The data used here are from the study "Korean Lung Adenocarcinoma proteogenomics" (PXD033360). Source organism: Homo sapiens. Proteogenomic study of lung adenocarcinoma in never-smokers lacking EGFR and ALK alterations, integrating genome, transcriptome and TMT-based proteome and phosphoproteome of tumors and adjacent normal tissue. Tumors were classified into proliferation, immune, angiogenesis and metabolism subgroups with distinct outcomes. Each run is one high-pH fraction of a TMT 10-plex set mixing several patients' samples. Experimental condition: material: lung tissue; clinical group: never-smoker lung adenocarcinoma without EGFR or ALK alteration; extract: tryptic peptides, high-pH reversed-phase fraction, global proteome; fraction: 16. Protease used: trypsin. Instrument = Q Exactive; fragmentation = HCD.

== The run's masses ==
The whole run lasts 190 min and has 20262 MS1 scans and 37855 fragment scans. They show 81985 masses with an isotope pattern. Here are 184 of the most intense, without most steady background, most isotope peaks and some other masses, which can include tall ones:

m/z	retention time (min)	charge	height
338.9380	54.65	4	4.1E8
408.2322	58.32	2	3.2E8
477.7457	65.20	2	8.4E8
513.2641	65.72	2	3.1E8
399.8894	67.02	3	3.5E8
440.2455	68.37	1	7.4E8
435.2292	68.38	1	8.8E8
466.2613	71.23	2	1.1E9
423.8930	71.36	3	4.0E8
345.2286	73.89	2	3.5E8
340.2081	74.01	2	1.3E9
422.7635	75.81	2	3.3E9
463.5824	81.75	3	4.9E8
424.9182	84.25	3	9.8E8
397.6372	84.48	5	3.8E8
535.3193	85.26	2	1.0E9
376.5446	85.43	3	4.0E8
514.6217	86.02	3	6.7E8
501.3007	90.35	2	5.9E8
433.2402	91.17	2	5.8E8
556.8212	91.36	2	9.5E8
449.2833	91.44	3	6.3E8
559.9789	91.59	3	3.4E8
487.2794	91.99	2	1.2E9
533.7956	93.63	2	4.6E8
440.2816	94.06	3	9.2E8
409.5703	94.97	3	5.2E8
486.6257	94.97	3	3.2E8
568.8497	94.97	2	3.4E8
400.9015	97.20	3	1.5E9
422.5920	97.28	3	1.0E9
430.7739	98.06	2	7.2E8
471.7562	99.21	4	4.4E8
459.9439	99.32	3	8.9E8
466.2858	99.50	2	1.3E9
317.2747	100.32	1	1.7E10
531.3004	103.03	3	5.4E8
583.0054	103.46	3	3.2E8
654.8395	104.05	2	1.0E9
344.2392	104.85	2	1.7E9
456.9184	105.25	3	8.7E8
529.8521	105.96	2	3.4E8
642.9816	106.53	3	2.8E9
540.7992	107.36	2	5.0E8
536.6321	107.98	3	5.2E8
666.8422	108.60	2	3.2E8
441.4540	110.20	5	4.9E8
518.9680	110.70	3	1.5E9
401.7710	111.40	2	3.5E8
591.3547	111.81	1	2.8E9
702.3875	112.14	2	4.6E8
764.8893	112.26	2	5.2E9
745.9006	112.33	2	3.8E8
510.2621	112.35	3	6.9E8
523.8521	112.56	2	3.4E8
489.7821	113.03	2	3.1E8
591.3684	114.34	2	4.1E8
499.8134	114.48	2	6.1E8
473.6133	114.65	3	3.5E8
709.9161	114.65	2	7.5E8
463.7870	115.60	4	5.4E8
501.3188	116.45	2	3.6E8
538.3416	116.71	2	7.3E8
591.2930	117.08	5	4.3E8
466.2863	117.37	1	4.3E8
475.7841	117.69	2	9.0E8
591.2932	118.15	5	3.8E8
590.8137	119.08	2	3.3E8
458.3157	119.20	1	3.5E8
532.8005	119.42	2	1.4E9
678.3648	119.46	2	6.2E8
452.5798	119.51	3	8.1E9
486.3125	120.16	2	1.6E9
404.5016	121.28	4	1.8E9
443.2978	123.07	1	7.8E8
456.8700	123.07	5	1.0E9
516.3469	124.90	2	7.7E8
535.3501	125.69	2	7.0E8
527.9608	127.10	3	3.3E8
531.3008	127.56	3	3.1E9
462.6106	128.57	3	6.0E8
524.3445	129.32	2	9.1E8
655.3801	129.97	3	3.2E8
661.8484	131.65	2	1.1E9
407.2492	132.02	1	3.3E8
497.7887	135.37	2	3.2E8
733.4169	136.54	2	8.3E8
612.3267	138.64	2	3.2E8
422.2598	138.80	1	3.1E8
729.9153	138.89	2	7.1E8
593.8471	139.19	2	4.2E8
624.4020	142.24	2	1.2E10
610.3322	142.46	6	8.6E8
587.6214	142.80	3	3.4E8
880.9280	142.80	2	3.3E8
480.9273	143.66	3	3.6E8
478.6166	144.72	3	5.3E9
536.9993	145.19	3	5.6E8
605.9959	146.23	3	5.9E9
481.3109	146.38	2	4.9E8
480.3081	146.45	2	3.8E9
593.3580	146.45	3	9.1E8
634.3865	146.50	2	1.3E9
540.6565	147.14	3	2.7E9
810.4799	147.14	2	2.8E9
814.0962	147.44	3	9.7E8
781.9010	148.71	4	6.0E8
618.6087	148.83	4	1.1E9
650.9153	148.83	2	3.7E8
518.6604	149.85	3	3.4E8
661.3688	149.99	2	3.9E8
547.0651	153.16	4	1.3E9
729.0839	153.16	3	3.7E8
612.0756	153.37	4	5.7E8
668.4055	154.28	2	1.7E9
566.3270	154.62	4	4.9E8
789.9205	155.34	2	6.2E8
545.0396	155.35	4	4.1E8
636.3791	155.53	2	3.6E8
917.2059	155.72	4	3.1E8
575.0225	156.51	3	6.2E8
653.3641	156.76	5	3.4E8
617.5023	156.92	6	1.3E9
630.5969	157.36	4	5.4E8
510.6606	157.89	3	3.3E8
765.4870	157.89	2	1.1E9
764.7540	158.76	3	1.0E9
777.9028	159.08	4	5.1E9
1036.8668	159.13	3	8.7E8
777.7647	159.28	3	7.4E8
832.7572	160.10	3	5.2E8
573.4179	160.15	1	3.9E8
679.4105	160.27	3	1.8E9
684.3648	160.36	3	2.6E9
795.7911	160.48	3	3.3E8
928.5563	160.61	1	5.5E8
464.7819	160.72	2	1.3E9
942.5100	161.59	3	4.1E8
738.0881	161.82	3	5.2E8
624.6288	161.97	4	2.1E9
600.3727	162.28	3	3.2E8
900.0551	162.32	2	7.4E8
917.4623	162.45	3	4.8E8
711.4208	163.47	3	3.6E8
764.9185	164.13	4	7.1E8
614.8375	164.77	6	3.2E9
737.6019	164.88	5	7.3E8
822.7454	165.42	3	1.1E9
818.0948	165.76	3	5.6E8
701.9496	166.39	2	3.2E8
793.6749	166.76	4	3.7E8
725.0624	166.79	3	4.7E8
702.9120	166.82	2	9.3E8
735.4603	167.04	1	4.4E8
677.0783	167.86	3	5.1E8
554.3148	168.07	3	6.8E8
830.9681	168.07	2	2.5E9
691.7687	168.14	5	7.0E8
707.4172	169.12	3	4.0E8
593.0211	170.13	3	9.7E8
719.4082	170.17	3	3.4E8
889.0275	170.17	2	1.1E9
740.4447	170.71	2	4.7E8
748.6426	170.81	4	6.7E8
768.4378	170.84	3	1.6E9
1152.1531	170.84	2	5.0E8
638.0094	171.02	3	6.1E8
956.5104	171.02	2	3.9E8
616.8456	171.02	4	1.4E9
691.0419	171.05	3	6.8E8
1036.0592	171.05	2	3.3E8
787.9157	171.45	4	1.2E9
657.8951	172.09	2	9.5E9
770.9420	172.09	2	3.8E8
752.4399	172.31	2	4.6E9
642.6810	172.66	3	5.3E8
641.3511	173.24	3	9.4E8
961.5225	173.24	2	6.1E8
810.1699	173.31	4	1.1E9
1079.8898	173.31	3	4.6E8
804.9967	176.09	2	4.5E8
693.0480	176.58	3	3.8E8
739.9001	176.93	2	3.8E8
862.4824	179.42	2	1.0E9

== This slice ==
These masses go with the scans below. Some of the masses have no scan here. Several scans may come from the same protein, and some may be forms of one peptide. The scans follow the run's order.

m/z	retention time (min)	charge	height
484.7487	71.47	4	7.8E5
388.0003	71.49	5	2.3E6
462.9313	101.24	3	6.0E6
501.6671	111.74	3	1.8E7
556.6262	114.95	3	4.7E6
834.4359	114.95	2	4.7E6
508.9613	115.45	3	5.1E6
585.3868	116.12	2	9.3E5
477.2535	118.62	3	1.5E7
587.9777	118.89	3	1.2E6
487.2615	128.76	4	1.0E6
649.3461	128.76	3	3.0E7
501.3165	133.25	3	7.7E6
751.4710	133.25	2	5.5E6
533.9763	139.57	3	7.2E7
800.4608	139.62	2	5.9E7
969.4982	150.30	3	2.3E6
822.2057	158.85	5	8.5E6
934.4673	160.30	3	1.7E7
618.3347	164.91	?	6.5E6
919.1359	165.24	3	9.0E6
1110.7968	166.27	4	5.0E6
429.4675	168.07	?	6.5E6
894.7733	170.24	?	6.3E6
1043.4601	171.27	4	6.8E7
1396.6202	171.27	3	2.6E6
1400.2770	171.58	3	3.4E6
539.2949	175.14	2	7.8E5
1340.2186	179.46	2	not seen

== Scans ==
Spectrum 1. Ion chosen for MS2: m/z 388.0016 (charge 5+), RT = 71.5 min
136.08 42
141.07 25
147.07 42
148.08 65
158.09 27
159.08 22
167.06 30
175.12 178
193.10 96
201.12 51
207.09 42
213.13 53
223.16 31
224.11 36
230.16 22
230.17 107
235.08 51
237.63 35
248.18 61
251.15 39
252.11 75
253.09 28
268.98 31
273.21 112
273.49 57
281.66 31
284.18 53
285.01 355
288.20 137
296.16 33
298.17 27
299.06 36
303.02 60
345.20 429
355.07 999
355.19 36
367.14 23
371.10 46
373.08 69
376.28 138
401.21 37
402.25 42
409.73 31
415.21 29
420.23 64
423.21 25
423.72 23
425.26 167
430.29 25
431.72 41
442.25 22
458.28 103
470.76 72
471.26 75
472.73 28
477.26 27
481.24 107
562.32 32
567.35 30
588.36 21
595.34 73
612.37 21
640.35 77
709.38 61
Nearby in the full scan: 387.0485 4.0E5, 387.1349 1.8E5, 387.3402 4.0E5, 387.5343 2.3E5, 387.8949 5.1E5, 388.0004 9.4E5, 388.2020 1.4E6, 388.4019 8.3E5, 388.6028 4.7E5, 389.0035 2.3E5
Top candidate: [TMT6plex]-DLHNHDLGENHHLR
Conf.: 0.99
Protein: Polypyrimidine tract-binding protein 1 (PTBP1, P26599)
Fragment annotation:
158.09: y1-NH3
175.12: y1
213.13: y3 2+
230.17: intact tag
281.66: y4 2+
288.20: y2
298.17: b3 2+
345.20: b1
355.19: b4 2+
367.14: internal-NHD
415.21: b5-NH3 2+
423.21: y7-NH3 2+
423.72: b5 2+
425.26: y3
430.29: a2
431.72: y7 2+
458.28: b2
472.73: b6-NH3 2+
481.24: b6 2+
562.32: y4
567.35: a3
595.34: b3
709.38: b4

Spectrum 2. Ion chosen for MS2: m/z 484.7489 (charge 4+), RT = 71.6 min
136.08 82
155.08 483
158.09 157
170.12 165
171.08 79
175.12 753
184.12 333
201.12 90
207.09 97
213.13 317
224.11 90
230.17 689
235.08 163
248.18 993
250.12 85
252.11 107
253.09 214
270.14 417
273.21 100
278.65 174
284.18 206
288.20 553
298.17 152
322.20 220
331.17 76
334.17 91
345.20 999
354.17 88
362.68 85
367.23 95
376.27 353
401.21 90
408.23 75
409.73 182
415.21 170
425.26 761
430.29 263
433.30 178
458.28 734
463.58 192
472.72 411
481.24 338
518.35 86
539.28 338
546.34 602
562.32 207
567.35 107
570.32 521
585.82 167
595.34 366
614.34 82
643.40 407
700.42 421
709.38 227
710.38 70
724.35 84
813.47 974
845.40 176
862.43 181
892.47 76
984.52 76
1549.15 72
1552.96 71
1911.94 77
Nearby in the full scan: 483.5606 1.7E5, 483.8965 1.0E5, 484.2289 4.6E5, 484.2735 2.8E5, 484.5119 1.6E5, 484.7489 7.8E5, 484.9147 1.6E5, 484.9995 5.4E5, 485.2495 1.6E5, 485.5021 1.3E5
Same neutral mass as scan 1, in a different charge state and at about the same time. The peaks in common include that scan's b3 2+, b4, b6 2+, y1, y2, y3, y3 2+ and y4.
Top candidate: [TMT6plex]-DLHNHDLGENHHLR
Conf.: 0.99
Protein: Polypyrimidine tract-binding protein 1 (PTBP1, P26599)
Fragment annotation:
158.09: y1-NH3
175.12: y1
213.13: y3 2+
224.11: internal-HN-CO
230.17: intact tag
252.11: internal-HN
253.09: internal-HD
288.20: y2
298.17: b3 2+
345.20: b1
408.23: y3-NH3
415.21: b5-NH3 2+
425.26: y3
430.29: a2
458.28: b2
472.72: b6-NH3 2+
481.24: b6 2+
562.32: y4
567.35: a3
595.34: b3
709.38: b4
845.40: y7-NH3
862.43: y7

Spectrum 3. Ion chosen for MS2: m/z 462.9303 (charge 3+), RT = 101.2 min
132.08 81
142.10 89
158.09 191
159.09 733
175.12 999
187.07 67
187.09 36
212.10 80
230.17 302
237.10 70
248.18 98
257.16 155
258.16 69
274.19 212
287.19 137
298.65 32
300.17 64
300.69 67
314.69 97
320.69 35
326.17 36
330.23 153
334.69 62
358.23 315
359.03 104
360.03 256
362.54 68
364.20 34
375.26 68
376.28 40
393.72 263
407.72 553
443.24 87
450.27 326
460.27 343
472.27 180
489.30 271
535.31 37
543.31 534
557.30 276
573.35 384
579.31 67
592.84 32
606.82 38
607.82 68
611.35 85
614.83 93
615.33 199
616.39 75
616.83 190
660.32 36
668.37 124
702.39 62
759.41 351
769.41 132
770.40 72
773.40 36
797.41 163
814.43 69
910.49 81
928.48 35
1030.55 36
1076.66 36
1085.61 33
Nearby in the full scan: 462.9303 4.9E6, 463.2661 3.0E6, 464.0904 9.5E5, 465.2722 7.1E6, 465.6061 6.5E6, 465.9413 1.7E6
Top candidate: [TMT6plex]-GANRGELWVR
Conf.: 0.99
Protein: Caspase-4 (CASP4, P49662)
Fragment annotation:
158.09: y1-NH3
159.09: imm. W
175.12: y1
187.07: internal-GE
230.17: intact tag
257.16: y2-NH3
274.19: y2
287.19: b1
300.17: internal-LW
314.69: b4 2+
330.23: a2
334.69: b5-NH3 2+
358.23: b2
407.72: b6 2+
443.24: y3-NH3
460.27: y3
472.27: b3
557.30: b8 2+
573.35: y4
611.35: b4-NH3
668.37: b5-NH3
702.39: y5
759.41: y6
797.41: b6-NH3
814.43: b6
910.49: b7-NH3

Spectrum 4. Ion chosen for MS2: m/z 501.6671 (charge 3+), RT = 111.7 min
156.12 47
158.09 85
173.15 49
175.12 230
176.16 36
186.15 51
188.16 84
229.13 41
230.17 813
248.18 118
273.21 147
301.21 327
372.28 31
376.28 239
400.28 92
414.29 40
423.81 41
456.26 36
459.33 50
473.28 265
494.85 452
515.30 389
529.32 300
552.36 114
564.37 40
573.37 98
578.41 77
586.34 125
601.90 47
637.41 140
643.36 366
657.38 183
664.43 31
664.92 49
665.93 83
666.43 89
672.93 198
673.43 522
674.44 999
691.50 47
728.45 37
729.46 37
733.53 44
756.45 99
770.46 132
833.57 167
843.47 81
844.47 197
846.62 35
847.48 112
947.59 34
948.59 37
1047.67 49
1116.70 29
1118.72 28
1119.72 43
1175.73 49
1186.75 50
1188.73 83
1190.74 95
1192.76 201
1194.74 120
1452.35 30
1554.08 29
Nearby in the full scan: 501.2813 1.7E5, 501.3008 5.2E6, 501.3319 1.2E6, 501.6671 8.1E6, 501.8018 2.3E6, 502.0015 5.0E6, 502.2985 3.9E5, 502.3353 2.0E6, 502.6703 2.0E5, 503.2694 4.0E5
Top candidate: [TMT6plex]-AVDAALK[TMT6plex]K[TMT6plex]
Conf.: 0.99
Protein: Kininogen-1 (KNG1, P01042)
Fragment annotation:
230.17: intact tag
273.21: a1
301.21: b1
372.28: a2
376.28: y1
400.28: b2
423.81: y3 2+
459.33: y4 2+
494.85: y5 2+
515.30: b3
552.36: y6 2+
564.37: b7 2+
586.34: b4
601.90: y7 2+
657.38: b5
733.53: y2
770.46: b6
846.62: y3
Apparently also in the isolation window: [TMT6plex]-ALDNLAR/2 at m/z 501.30, with y1 175.12, b2 414.29, y4 473.28, b3 529.32, b4 643.36, b5 756.45

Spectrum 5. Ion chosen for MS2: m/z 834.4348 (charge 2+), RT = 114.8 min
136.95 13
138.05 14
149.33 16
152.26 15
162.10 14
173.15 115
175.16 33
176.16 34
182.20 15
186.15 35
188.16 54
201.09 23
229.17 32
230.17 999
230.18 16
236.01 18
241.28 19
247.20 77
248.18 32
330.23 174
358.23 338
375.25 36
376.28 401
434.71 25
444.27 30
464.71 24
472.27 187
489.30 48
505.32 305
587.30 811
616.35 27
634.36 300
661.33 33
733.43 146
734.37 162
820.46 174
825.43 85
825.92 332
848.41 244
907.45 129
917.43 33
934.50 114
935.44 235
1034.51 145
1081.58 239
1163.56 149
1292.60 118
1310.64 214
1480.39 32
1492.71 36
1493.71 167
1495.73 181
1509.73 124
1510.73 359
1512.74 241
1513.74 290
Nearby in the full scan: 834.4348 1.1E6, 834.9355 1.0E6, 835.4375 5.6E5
Top candidate: [TMT6plex]-QNDFNSVEEK[TMT6plex]
Conf.: 0.99
Protein: Complement component C7 (C7, P10643)
Fragment annotation:
230.17: intact tag
330.23: a1
358.23: b1
376.28: y1
444.27: a2
472.27: b2
505.32: y2
587.30: b3
616.35: y3-H2O
634.36: y3
733.43: y4
734.37: b4
820.46: y5
825.43: prec-H2O 2+
825.92: prec-NH3 2+
848.41: b5
907.45: a6
917.43: b6-H2O
934.50: y6
935.44: b6
1034.51: b7
1081.58: y7
1163.56: b8
1292.60: b9
1310.64: y9

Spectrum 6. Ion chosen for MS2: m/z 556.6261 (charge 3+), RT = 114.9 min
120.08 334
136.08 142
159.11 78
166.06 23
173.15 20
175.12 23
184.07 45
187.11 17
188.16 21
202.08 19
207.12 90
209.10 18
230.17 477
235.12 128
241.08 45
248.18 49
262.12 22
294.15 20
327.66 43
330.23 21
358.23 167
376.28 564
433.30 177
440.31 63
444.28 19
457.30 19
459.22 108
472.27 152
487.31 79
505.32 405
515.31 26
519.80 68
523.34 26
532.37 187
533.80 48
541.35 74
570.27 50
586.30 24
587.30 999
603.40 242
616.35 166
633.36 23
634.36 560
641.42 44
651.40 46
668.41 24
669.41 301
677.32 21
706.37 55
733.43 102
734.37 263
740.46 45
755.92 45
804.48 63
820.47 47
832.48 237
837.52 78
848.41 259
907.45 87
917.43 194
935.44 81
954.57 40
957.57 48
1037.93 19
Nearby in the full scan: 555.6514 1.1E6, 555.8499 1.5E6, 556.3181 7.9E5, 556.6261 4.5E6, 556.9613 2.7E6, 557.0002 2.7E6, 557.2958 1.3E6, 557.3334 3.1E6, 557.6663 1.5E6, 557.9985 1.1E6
Same neutral mass as scan 5, in a different charge state and at about the same time. Recurring here: scan 5's b4, b5, b6, y1, y2, y3, y4 and y5.
Top candidate: [TMT6plex]-QNDFNSVEEK[TMT6plex]
Conf.: 0.99
Protein: Complement component C7 (C7, P10643)
Fragment annotation:
120.08: imm. F
159.11: internal-SV-CO
184.07: internal-NS-H2O
187.11: internal-SV
202.08: internal-NS
230.17: intact tag
262.12: internal-FN
330.23: a1
358.23: b1
376.28: y1
444.28: a2
472.27: b2
487.31: y2-H2O
505.32: y2
570.27: b3-NH3
587.30: b3
616.35: y3-H2O
634.36: y3
706.37: a4
733.43: y4
734.37: b4
820.47: y5
848.41: b5
907.45: a6
917.43: b6-H2O
935.44: b6

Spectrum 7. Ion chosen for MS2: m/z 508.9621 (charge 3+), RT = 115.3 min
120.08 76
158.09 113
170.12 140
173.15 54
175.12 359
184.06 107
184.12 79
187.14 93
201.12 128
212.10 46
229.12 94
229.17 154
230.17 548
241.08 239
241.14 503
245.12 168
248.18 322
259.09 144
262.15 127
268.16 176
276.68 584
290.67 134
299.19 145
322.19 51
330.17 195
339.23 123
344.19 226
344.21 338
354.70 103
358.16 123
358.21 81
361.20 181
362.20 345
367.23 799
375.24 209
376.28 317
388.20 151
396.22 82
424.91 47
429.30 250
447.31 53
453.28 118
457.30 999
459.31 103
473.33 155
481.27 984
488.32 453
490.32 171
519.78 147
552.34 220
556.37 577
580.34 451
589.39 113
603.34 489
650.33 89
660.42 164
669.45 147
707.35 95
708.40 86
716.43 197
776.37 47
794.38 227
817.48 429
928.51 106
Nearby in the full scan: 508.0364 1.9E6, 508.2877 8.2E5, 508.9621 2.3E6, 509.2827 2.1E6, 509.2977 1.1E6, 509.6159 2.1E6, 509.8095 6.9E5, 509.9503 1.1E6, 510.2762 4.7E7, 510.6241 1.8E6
Top candidate: [TMT6plex]-HNVQTLDIISR
Conf.: 0.99
Protein: Amidophosphoribosyltransferase (PPAT, Q06203)
Fragment annotation:
158.09: y1-NH3
175.12: y1
184.12: b1 2+
201.12: internal-IS
229.12: internal-LD
230.17: intact tag
241.14: b2 2+
245.12: y2-NH3
262.15: y2
290.67: b3 2+
330.17: internal-TLD
339.23: a1
354.70: b4 2+
358.21: y3-NH3
367.23: b1
375.24: y3
396.22: b5-H2O 2+
453.28: a2
481.27: b2
488.32: y4
552.34: a3
580.34: b3
603.34: y5
708.40: b4
716.43: y6
817.48: y7
928.51: y8-NH3

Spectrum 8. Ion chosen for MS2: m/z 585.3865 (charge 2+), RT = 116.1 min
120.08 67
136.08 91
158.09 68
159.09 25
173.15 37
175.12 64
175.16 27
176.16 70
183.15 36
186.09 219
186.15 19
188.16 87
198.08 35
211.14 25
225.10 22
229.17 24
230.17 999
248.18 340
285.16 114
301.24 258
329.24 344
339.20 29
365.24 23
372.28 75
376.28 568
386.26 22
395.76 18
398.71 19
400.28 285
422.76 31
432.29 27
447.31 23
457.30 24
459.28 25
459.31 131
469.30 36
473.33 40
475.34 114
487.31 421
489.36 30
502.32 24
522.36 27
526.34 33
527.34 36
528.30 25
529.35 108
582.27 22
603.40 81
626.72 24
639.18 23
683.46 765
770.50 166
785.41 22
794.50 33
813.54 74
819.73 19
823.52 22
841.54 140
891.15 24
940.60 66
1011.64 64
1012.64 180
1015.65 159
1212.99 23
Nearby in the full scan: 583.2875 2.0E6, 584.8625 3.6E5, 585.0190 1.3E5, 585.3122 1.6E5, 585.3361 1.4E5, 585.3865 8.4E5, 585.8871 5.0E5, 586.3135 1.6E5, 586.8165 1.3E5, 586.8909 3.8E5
Top candidate: [TMT6plex]-VASPPIK[TMT6plex]
Conf.: 0.95
Protein: Amidophosphoribosyltransferase (PPAT, Q06203)
Fragment annotation:
183.15: internal-PI-CO
211.14: internal-PI
230.17: intact tag
301.24: a1
329.24: b1
372.28: a2
376.28: y1
400.28: b2
459.31: a3
469.30: b3-H2O
487.31: b3
489.36: y2
683.46: y4
770.50: y5
794.50: b6
823.52: y6-H2O
841.54: y6

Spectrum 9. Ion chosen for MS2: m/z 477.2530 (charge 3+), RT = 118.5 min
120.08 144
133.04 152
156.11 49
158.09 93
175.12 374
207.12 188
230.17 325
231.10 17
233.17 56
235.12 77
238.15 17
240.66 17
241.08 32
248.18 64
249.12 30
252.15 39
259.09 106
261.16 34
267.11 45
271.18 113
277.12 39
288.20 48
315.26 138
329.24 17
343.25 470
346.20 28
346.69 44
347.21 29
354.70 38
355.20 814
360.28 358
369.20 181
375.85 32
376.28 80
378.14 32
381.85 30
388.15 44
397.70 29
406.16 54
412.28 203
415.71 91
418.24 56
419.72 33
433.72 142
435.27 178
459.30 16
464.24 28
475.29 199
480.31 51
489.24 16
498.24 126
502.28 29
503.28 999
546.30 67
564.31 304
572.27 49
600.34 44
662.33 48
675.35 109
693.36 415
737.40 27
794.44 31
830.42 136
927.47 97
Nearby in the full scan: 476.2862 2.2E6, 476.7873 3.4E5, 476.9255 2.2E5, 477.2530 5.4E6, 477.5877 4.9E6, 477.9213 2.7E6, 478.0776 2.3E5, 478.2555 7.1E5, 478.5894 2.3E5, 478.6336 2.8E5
Top candidate: [TMT6plex]-LC[Carbamidomethyl]PHEEFLR
Conf.: 0.99
Protein: Caspase-4 (CASP4, P49662)
Fragment annotation:
120.08: imm. F
133.04: imm. C(cam)
158.09: y1-NH3
175.12: y1
207.12: internal-PH-CO
230.17: intact tag
231.10: internal-EE-CO
233.17: internal-FL-CO
235.12: internal-PH
241.08: internal-EE-H2O
249.12: internal-EF-CO
259.09: internal-EE
261.16: internal-FL
267.11: internal-HE
271.18: y2-NH3
277.12: internal-EF
288.20: y2
315.26: a1
343.25: b1
369.20: b4 2+
388.15: internal-EEF-H2O
406.16: internal-EEF
415.71: y6 2+
418.24: y3-NH3
433.72: b5 2+
435.27: y3
464.24: y7 2+
475.29: a2
489.24: b6-H2O 2+
498.24: b6 2+
503.28: b2
546.30: y4-H2O
564.31: y4
600.34: b3
675.35: y5-H2O
693.36: y5
737.40: b4
830.42: y6
927.47: y7

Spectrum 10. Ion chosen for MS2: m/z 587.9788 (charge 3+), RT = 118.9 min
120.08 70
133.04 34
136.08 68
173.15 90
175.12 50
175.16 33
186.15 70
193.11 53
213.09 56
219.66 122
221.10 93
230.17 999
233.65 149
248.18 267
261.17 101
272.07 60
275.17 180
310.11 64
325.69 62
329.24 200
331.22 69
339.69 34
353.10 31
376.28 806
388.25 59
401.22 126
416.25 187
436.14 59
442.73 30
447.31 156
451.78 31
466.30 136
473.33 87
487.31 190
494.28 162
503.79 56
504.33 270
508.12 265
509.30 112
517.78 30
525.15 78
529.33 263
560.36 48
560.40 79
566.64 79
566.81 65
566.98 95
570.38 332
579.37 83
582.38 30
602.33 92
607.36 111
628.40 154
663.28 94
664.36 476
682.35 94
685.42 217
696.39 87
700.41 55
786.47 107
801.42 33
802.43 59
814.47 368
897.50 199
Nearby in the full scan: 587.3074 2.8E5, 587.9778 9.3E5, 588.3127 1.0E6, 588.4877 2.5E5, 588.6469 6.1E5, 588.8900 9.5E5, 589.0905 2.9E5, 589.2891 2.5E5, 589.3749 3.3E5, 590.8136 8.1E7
Top candidate: [TMT6plex]-WLVGEM[Oxidation]HC[Carbamidomethyl]QK[TMT6plex]
Conf.: 0.99
Protein: Complement component C7 (C7, P10643)
Fragment annotation:
133.04: imm. C(cam)
230.17: intact tag
376.28: y1
388.25: a1
401.22: y4 2+
416.25: b1
487.31: y2-NH3
504.33: y2
529.33: b2
566.64: prec-CH4SO 3+
566.98: prec-CH4SO 3+ M+1
628.40: b3
664.36: y3
685.42: b4
786.47: a5
801.42: y4
814.47: b5
897.50: b6-CH4SO

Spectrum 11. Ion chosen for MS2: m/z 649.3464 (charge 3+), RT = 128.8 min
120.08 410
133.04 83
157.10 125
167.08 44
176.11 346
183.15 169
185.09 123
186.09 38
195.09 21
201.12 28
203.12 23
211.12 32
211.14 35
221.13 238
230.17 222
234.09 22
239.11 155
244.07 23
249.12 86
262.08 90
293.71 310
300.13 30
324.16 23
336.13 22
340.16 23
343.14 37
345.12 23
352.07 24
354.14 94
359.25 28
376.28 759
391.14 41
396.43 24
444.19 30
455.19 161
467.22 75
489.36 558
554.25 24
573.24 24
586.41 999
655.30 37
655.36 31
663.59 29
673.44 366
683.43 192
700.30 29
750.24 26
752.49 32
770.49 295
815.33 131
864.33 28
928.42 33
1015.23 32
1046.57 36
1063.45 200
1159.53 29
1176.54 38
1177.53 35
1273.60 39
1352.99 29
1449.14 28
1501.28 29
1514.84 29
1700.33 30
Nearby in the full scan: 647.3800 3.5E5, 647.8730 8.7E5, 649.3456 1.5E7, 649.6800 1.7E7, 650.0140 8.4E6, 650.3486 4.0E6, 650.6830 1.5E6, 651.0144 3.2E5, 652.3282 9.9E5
Top candidate: FTC[Carbamidomethyl]TVTHTDLPSPLK[TMT6plex]
Conf.: 0.99
Protein: Immunoglobulin heavy constant mu (IGHM, P01871) (or a close relative)
Fragment annotation:
120.08: imm. F
133.04: imm. C(cam)
157.10: internal-PS-CO
167.08: internal-PS-H2O
183.15: internal-LP-CO
185.09: internal-PS
201.12: internal-TV
211.12: internal-TH-CO
211.14: internal-LP
221.13: a2
230.17: intact tag
234.09: internal-TC[Carbamidomethyl]-CO
239.11: internal-TH
244.07: internal-TC[Carbamidomethyl]-H2O
249.12: b2
262.08: internal-TC[Carbamidomethyl]
293.71: y3 2+
336.13: internal-HTD-H2O
340.16: internal-THT
354.14: internal-HTD
359.25: y1-NH3
376.28: y1
391.14: b3-H2O
455.19: internal-THTD
467.22: internal-HTDL
489.36: y2
586.41: y3
673.44: y4
752.49: y5-H2O
770.49: y5
1063.45: b9
1176.54: b10

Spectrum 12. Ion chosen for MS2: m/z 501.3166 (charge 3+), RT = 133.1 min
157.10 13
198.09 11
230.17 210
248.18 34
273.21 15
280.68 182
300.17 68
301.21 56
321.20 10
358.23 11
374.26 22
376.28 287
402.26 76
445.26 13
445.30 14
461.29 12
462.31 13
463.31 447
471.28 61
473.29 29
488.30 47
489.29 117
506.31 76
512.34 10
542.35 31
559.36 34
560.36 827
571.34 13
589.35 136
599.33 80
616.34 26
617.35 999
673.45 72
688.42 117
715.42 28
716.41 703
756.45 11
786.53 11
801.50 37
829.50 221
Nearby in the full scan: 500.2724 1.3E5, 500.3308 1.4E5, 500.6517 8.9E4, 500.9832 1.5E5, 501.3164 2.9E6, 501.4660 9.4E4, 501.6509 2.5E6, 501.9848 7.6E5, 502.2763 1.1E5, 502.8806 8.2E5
Top candidate: [TMT6plex]-ATSQVLLPSK[TMT6plex]
Conf.: 0.99
Protein: Immunoglobulin heavy constant mu (IGHM, P01871) (or a close relative)
Fragment annotation:
230.17: intact tag
273.21: a1
280.68: y3 2+
301.21: b1
374.26: a2
376.28: y1
402.26: b2
445.30: y2-H2O
461.29: a3
463.31: y2
471.28: b3-H2O
489.29: b3
542.35: y3-H2O
560.36: y3
589.35: a4
599.33: b4-H2O
617.35: b4
673.45: y4
688.42: a5
716.41: b5
786.53: y5
801.50: a6
829.50: b6

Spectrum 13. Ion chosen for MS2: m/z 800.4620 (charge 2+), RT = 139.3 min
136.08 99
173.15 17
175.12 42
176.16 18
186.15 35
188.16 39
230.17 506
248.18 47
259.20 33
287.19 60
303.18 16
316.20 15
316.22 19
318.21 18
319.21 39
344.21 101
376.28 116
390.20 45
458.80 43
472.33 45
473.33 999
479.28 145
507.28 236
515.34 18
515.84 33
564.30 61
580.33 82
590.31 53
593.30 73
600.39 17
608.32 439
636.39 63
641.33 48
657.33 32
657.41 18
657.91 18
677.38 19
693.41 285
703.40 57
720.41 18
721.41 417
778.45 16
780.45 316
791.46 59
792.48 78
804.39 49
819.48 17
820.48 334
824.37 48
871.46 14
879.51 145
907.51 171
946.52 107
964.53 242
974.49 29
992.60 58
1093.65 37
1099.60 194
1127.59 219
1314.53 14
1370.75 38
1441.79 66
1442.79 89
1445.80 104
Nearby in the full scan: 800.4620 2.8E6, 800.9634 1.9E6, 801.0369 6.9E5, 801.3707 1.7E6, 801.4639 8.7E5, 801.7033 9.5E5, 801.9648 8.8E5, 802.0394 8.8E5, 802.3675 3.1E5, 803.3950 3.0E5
Top candidate: [TMT6plex]-GGYTLVSGYPK[TMT6plex]
Conf.: 0.99
Protein: Hemopexin (HPX, P02790)
Fragment annotation:
136.08: imm. Y
230.17: intact tag
259.20: a1
287.19: b1
316.22: a2
344.21: b2
376.28: y1
473.33: y2
479.28: a3
507.28: b3
580.33: a4
590.31: b4-H2O
608.32: b4
636.39: y3
693.41: y4
703.40: b5-H2O
721.41: b5
780.45: y5
791.46: prec-H2O 2+
792.48: a6
820.48: b6
879.51: y6
907.51: b7
946.52: b8-H2O
964.53: b8
992.60: y7
1093.65: y8
1099.60: a9
1127.59: b9

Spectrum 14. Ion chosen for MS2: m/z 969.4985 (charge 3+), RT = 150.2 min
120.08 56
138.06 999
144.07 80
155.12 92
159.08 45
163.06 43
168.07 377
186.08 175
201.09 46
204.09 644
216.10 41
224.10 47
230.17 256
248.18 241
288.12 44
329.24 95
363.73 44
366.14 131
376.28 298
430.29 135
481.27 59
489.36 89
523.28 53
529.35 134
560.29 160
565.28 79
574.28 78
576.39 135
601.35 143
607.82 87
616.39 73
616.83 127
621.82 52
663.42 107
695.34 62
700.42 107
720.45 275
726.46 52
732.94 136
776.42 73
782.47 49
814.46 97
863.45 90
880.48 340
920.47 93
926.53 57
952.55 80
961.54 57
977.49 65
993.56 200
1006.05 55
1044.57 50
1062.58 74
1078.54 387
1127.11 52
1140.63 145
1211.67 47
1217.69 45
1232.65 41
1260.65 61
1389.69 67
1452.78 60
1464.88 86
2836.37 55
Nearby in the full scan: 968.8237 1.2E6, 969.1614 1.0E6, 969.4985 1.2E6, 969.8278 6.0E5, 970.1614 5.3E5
Top candidate: [TMT6plex]-VTVSC[Carbamidomethyl]SGGM[Oxidation]SLEGPSAFLC[Carbamidomethyl]GSSLK[TMT6plex] picked at isotope +1
Conf.: 0.90
Protein: Complement component C7 (C7, P10643)
Fragment annotation:
120.08: imm. F
230.17: intact tag
329.24: b1
376.28: y1
430.29: b2
489.36: y2
529.35: b3
576.39: y3
616.39: b4
663.42: y4
720.45: y5
776.42: b5
863.45: b6
880.48: y6
920.47: b7
977.49: b8
993.56: y7
1140.63: y8
1211.67: y9
1260.65: b11-CH4SO
1389.69: b12-CH4SO
1452.78: y12

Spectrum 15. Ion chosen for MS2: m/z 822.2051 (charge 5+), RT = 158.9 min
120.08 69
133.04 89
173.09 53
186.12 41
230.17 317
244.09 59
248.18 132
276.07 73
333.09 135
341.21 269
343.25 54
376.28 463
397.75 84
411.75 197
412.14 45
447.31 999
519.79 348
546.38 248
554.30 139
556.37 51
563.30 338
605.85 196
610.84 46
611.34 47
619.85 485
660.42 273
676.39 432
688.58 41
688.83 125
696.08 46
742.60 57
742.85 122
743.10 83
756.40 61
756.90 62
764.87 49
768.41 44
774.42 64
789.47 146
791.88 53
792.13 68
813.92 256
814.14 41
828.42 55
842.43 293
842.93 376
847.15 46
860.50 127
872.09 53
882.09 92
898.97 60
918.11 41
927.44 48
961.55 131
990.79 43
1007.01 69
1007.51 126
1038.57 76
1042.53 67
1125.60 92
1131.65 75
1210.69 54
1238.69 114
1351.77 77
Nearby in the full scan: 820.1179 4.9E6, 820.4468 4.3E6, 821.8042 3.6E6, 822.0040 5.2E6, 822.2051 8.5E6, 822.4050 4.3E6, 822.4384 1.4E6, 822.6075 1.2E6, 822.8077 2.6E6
Top candidate: [TMT6plex]-IGEM[Oxidation]PLTDSILC[Carbamidomethyl]DGLTDAFHNC[Carbamidomethyl]HMGITAENVAK[TMT6plex] picked at isotope +2
Conf.: 0.45
Close rivals: [TMT6plex]-IGEMPLTDSILC[Carbamidomethyl]DGLTDAFHNC[Carbamidomethyl]HM[Oxidation]GITAENVAK[TMT6plex] picked at isotope +2, probability 0.35
Protein: Acetyl-CoA acetyltransferase, cytosolic (ACAT2, Q9BWD1)
Fragment annotation for the leading candidate:
120.08: imm. F
133.04: imm. C(cam)
230.17: intact tag
333.09: internal-C[Carbamidomethyl]DG
343.25: b1
376.28: y1
412.14: internal-HNC[Carbamidomethyl]
447.31: y2
546.38: y3
660.42: y4
789.47: y5
828.42: y13-H2O 2+
860.50: y6
961.55: y7
1038.57: b8-CH4SO
1125.60: b9-CH4SO
1131.65: y9
1238.69: b10-CH4SO
1351.77: b11-CH4SO

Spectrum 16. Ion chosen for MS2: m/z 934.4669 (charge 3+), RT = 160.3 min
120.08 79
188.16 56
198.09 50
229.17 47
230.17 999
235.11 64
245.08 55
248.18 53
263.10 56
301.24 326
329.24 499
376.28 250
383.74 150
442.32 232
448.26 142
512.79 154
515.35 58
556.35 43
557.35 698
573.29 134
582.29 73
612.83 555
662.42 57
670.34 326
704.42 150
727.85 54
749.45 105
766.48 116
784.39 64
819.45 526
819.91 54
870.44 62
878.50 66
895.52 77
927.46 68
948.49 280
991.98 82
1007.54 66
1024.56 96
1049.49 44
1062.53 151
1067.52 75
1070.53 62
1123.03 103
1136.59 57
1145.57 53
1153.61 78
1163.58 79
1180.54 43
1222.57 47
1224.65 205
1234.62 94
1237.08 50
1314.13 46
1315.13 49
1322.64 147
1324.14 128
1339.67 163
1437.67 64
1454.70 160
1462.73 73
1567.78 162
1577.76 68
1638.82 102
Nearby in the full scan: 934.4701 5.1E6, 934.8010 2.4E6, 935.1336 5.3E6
Top candidate: [TMT6plex]-VIDFDENTALDDAEEESFRK[TMT6plex]
Conf.: 0.99
Protein: Reticulocalbin-2 (RCN2, Q14257)
Fragment annotation:
120.08: imm. F
230.17: intact tag
235.11: internal-SF
245.08: internal-DE
263.10: internal-DF
301.24: a1
329.24: b1
376.28: y1
383.74: y4 2+
442.32: b2
448.26: y5 2+
512.79: y6 2+
515.35: y2-NH3
557.35: b3
612.83: y8 2+
662.42: y3-NH3
670.34: y9 2+
704.42: b4
727.85: y10 2+
749.45: y4-NH3
766.48: y4
784.39: y11 2+
819.45: b5
819.91: y12 2+
870.44: y13 2+
878.50: y5-NH3
895.52: y5
927.46: y14 2+
948.49: b6
991.98: y15 2+
1007.54: y6-NH3
1024.56: y6
1049.49: y16 2+
1062.53: b7
1123.03: y17 2+
1136.59: y7-NH3
1145.57: b8-H2O
1153.61: y7
1163.58: b8
1180.54: y18 2+
1224.65: y8
1234.62: b9
1237.08: y19 2+
1322.64: y9-NH3
1339.67: y9
1437.67: y10-NH3
1454.70: y10
1462.73: b11
1567.78: y11
1577.76: b12
1638.82: y12

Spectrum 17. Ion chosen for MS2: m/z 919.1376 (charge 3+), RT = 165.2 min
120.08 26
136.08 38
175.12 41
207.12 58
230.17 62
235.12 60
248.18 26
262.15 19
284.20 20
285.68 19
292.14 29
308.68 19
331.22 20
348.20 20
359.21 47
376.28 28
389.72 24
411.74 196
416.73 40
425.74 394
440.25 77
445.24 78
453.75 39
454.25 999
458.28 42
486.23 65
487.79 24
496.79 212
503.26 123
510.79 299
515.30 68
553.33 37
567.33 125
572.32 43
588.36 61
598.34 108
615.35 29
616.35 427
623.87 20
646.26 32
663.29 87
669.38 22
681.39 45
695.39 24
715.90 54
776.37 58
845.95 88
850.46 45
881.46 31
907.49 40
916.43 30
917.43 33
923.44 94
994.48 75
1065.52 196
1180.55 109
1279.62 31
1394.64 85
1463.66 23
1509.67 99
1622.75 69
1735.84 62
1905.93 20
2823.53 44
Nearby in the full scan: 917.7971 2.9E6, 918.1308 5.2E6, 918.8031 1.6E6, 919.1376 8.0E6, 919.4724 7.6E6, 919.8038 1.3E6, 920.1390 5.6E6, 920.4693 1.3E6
Top candidate: [TMT6plex]-EVGTPHGIILDS[Formyl]VDAAFIC[Carbamidomethyl]PGSSR
Conf.: 0.90
Protein: Hemopexin (HPX, P02790)
Fragment annotation:
120.08: imm. F
175.12: y1
207.12: internal-PH-CO
230.17: intact tag
235.12: internal-PH
262.15: y2
284.20: internal-GII
292.14: internal-PHG
331.22: a1
359.21: b1
416.73: b6-H2O 2+
425.74: b6 2+
445.24: b7-H2O 2+
454.25: b7 2+
458.28: b2
486.23: y5-NH3
503.26: y5
510.79: b8 2+
515.30: b3
567.33: b9 2+
588.36: a4
598.34: b4-H2O
616.35: b4
623.87: b10 2+
646.26: y6-NH3
663.29: y6
681.39: b11 2+
695.39: b5-H2O
776.37: y7
845.95: b14 2+
850.46: b6
881.46: b15 2+
907.49: b7
923.44: y8
994.48: y9
1065.52: y10
1180.55: y11
1279.62: y12
1394.64: y13
1509.67: y14
1622.75: y15
1735.84: y16
1905.93: y18

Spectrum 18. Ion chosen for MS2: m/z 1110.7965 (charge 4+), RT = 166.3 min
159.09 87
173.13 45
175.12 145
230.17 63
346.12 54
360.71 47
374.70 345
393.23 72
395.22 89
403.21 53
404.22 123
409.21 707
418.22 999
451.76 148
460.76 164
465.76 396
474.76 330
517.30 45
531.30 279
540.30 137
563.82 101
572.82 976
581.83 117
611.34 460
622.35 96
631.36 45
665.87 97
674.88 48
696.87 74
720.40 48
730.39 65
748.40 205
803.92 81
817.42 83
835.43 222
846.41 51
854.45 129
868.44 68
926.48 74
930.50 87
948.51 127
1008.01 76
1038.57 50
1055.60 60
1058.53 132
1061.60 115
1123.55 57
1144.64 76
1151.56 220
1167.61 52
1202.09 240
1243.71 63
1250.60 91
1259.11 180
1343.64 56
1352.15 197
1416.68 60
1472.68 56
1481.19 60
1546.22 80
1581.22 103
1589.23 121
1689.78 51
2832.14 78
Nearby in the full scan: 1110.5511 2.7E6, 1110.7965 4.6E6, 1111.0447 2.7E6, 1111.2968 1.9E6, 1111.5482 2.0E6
Top candidate: [TMT6plex]-YFAHSILTVSEEEWNTGETYTC[Carbamidomethyl]VVAHEALPNRVTER picked at isotope +2
Conf.: 0.99
Protein: Immunoglobulin heavy constant mu (IGHM, P01871)
Fragment annotation:
159.09: imm. W
175.12: y1
230.17: intact tag
346.12: internal-SEE
374.70: b4 2+
393.23: b1
409.21: b5-H2O 2+
418.22: b5 2+
465.76: b6-H2O 2+
474.76: b6 2+
531.30: b7 2+
540.30: b2
572.82: b8-H2O 2+
581.83: b8 2+
611.34: b3
622.35: b9-H2O 2+
631.36: b9 2+
665.87: b10-H2O 2+
674.88: b10 2+
696.87: y12 2+
720.40: a4
730.39: b4-H2O
748.40: b4
803.92: b12 2+
817.42: b5-H2O
835.43: b5
854.45: y7-NH3
868.44: b13 2+
926.48: y16 2+
930.50: b6-H2O
948.51: b6
1008.01: y17 2+
1038.57: y9-NH3
1055.60: y9
1058.53: y18 2+
1061.60: b7
1144.64: b8-H2O
1151.56: y20 2+
1167.61: y10-NH3
1202.09: y21 2+
1243.71: b9-H2O
1250.60: y22-NH3 2+
1259.11: y22 2+
1343.64: y23-NH3 2+
1352.15: y23 2+
1416.68: y24 2+
1472.68: y25-NH3 2+
1481.19: y25 2+
1589.23: y27 2+

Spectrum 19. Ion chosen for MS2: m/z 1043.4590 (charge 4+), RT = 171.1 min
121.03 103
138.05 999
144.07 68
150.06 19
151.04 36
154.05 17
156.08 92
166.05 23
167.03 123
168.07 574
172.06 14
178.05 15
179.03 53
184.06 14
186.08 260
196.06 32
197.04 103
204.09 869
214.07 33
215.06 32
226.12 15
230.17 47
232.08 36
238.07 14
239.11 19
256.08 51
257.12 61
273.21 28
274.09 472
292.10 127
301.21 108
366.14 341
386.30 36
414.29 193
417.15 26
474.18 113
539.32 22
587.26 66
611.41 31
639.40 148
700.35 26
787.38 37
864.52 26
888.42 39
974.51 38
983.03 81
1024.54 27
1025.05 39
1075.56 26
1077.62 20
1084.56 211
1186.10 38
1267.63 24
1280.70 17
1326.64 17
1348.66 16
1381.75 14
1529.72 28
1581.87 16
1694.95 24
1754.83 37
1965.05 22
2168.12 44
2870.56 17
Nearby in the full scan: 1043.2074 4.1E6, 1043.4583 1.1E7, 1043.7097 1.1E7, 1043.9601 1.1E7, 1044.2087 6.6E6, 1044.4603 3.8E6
Top candidate: [TMT6plex]-ALPQPQN[Glycan:HexNAc4Hex5NeuAc2]VTSLLGC[Carbamidomethyl]TH picked at isotope +1
Conf.: 0.90
Protein: Hemopexin (HPX, P02790)
Fragment annotation:
138.05: ox HexNAc fragment
144.07: ox HexNAc fragment
156.08: y1
168.07: ox HexNAc-2H2O
186.08: ox HexNAc-H2O
204.09: ox HexNAc
226.12: internal-PQ
230.17: intact tag
239.11: y2-H2O
257.12: y2
273.21: a1
274.09: ox NeuAc-H2O
292.10: ox NeuAc
301.21: b1
366.14: ox HexHexNAc
386.30: a2
414.29: b2
417.15: y3
474.18: y4
587.26: y5
611.41: a4
639.40: b4
700.35: y6
787.38: y7
864.52: b6
888.42: y8
983.03: Y0 2+
1077.62: b8
1084.56: Y1 2+
1186.10: Y2 2+
1326.64: y12
1965.05: Y0
2168.12: Y1

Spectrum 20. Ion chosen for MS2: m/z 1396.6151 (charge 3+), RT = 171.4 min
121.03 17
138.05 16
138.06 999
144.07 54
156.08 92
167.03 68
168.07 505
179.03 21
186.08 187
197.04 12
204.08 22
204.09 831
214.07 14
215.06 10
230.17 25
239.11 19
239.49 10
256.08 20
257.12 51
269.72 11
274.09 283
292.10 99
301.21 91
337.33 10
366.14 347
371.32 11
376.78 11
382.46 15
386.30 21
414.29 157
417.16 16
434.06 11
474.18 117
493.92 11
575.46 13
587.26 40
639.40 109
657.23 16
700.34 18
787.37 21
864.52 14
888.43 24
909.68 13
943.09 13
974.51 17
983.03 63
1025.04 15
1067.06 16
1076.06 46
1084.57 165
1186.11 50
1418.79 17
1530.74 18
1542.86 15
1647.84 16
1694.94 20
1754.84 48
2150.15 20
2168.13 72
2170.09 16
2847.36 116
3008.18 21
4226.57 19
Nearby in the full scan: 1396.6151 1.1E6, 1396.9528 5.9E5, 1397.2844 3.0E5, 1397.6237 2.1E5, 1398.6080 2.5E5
Top candidate: [TMT6plex]-ALPQPQNVTSLLGC[Carbamidomethyl]TH plus an N-glycan near 2223 Da; its composition is open
Conf.: 0.90
Protein: Hemopexin (HPX, P02790)
Fragment annotation:
138.06: ox HexNAc fragment
144.07: ox HexNAc fragment
156.08: y1
168.07: ox HexNAc-2H2O
186.08: ox HexNAc-H2O
204.09: ox HexNAc
230.17: intact tag
239.11: y2-H2O
257.12: y2
301.21: b1
366.14: ox HexHexNAc
386.30: a2
414.29: b2
417.16: y3
474.18: y4
587.26: y5
639.40: b4
700.34: y6
787.37: y7
864.52: b6
888.43: y8
983.03: Y0 2+
1084.57: Y1 2+
1186.11: Y2 2+
2168.13: Y1

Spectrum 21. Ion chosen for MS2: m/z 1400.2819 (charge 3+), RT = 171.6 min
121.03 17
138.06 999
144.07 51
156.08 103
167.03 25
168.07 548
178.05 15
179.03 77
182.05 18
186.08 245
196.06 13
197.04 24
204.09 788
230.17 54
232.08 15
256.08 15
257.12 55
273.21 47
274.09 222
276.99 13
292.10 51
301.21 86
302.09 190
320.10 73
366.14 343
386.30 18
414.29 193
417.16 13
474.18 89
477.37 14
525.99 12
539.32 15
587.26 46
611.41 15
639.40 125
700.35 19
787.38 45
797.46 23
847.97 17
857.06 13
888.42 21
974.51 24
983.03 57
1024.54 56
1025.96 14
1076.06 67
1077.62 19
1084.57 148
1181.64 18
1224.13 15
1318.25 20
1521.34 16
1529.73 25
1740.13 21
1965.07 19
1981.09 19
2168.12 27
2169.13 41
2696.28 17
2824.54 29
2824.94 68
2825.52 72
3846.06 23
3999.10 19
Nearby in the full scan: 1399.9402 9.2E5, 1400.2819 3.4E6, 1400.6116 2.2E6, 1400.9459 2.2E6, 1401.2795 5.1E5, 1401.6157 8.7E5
Top candidate: [TMT6plex]-ALPQPQNVTSLLGC[Carbamidomethyl]TH plus an N-glycan near 2232 Da; its composition is open, taking the precursor as the M+2 isotope peak
Conf.: 0.90
Protein: Hemopexin (HPX, P02790)
Fragment annotation:
138.06: ox HexNAc fragment
144.07: ox HexNAc fragment
156.08: y1
168.07: ox HexNAc-2H2O
186.08: ox HexNAc-H2O
204.09: ox HexNAc
230.17: intact tag
257.12: y2
273.21: a1
301.21: b1
366.14: ox HexHexNAc
386.30: a2
414.29: b2
417.16: y3
474.18: y4
587.26: y5
611.41: a4
639.40: b4
700.35: y6
787.38: y7
888.42: y8
983.03: Y0 2+
1077.62: b8
1084.57: Y1 2+
2168.12: Y1
2169.13: Y1 M+1

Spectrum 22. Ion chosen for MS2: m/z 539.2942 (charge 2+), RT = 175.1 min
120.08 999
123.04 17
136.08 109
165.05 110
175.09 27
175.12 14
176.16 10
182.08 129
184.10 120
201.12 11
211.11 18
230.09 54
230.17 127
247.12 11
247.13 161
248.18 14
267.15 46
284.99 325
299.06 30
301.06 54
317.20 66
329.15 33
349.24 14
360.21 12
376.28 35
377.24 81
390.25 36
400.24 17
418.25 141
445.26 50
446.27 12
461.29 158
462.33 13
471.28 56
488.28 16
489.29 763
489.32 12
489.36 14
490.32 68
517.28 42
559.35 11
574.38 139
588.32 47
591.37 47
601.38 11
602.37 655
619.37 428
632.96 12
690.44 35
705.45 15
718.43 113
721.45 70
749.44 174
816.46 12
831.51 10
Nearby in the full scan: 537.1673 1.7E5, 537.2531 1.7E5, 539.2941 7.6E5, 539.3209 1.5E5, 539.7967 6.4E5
Top candidate: [TMT6plex]-STAIFFY
Conf.: 0.98
Protein: Cation-independent mannose-6-phosphate receptor (IGF2R, P11717)
Fragment annotation:
120.08: imm. F
136.08: imm. Y
182.08: y1
230.17: intact tag
317.20: b1
329.15: y2
390.25: a2
400.24: b2-H2O
418.25: b2
461.29: a3
471.28: b3-H2O
489.29: b3
574.38: a4
602.37: b4
721.45: a5
749.44: b5

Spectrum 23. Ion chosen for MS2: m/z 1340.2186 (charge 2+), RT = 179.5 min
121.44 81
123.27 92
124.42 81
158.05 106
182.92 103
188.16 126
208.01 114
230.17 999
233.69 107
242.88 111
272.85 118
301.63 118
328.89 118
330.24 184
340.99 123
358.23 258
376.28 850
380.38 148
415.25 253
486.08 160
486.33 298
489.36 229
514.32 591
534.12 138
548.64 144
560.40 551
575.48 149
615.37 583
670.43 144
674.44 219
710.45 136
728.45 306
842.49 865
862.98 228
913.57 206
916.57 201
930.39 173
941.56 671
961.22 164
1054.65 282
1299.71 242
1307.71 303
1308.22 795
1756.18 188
Top candidate: [TMT6plex]-GAGVTLNVLEM[Oxidation]TSEDLENALK[TMT6plex] picked at isotope +1
Conf.: 0.99
Protein: UDP-glucuronosyltransferase 1A10 (UGT1A10, Q9HAW8) (or a close relative)
Fragment annotation:
230.17: intact tag
330.24: a2
358.23: b2
376.28: y1
415.25: b3
486.33: a4
489.36: y2
514.32: b4
560.40: y3
615.37: b5
674.44: y4
728.45: b6
842.49: b7
913.57: a8
916.57: y6
941.56: b8
1054.65: b9
1307.71: prec-CH4SO 2+
1308.22: prec-CH4SO 2+ M+1

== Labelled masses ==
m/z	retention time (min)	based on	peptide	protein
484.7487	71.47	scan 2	[TMT6plex]-DLHNHDLGENHHLR	PTBP1
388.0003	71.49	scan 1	[TMT6plex]-DLHNHDLGENHHLR	PTBP1
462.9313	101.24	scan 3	[TMT6plex]-GANRGELWVR	CASP4
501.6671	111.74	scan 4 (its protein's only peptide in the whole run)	[TMT6plex]-AVDAALK[TMT6plex]K[TMT6plex]	KNG1 (rests on one peptide)
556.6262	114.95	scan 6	[TMT6plex]-QNDFNSVEEK[TMT6plex]	C7
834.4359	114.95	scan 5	[TMT6plex]-QNDFNSVEEK[TMT6plex]	C7
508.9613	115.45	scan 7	[TMT6plex]-HNVQTLDIISR	PPAT
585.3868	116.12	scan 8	[TMT6plex]-VASPPIK[TMT6plex]	PPAT
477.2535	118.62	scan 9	[TMT6plex]-LC[Carbamidomethyl]PHEEFLR	CASP4
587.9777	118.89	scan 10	[TMT6plex]-WLVGEM[Oxidation]HC[Carbamidomethyl]QK[TMT6plex]	C7
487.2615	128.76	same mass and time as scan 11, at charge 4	FTC[Carbamidomethyl]TVTHTDLPSPLK[TMT6plex]	IGHM (or a close relative)
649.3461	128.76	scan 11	FTC[Carbamidomethyl]TVTHTDLPSPLK[TMT6plex]	IGHM (or a close relative)
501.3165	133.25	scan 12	[TMT6plex]-ATSQVLLPSK[TMT6plex]	IGHM (or a close relative)
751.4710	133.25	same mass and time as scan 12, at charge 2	[TMT6plex]-ATSQVLLPSK[TMT6plex]	IGHM (or a close relative)
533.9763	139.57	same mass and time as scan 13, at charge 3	[TMT6plex]-GGYTLVSGYPK[TMT6plex]	HPX
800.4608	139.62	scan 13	[TMT6plex]-GGYTLVSGYPK[TMT6plex]	HPX
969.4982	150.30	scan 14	[TMT6plex]-VTVSC[Carbamidomethyl]SGGM[Oxidation]SLEGPSAFLC[Carbamidomethyl]GSSLK[TMT6plex] picked at isotope +1	C7
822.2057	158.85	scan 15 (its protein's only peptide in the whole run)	[TMT6plex]-IGEM[Oxidation]PLTDSILC[Carbamidomethyl]DGLTDAFHNC[Carbamidomethyl]HMGITAENVAK[TMT6plex] picked at isotope +2 (site uncertain)	ACAT2 (rests on one peptide)
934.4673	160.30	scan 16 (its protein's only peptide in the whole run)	[TMT6plex]-VIDFDENTALDDAEEESFRK[TMT6plex]	RCN2 (rests on one peptide)
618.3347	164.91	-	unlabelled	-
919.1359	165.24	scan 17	[TMT6plex]-EVGTPHGIILDS[Formyl]VDAAFIC[Carbamidomethyl]PGSSR	HPX
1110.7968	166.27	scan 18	[TMT6plex]-YFAHSILTVSEEEWNTGETYTC[Carbamidomethyl]VVAHEALPNRVTER picked at isotope +2	IGHM
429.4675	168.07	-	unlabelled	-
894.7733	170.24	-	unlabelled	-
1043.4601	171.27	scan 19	[TMT6plex]-ALPQPQN[Glycan:HexNAc4Hex5NeuAc2]VTSLLGC[Carbamidomethyl]TH picked at isotope +1	HPX
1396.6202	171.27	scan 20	[TMT6plex]-ALPQPQNVTSLLGC[Carbamidomethyl]TH, glycosylated (about 2223 Da of glycan, composition uncertain)	HPX
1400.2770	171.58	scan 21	[TMT6plex]-ALPQPQNVTSLLGC[Carbamidomethyl]TH carrying about 2232 Da of N-glycan of unsettled composition, taking the precursor as the M+2 isotope peak	HPX
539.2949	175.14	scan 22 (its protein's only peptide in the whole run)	[TMT6plex]-STAIFFY	IGF2R (rests on one peptide)
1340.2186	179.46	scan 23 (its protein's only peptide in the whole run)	[TMT6plex]-GAGVTLNVLEM[Oxidation]TSEDLENALK[TMT6plex] picked at isotope +1	UGT1A10 (or a close relative) (rests on one peptide)

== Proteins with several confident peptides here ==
- Scans 3 and 9: 2 peptides of Caspase-4 (CASP4, P49662). These scans cover residues 108-116 and 260-269 of its 377 residues.
- Scans 5, 6, 10 and 14: 3 peptides of Complement component C7 (C7, P10643). These scans cover residues 326-335, 619-628 and 655-678 of its 843 residues.
- Scans 7 and 8: 2 peptides of Amidophosphoribosyltransferase (PPAT, Q06203). These scans cover residues 261-271 and 417-423 of its 517 residues.
- Scans 11, 12 and 18: 3 peptides of Immunoglobulin heavy constant mu (IGHM, P01871). These scans cover residues 67-76, 301-315 and 392-427 of its 474 residues. 2 of the peptides could also come from a close relative.
- Scans 13, 17, 19, 20 and 21: 3 peptides of Hemopexin (HPX, P02790). These scans cover residues 333-343, 348-371 and 447-462 of its 462 residues.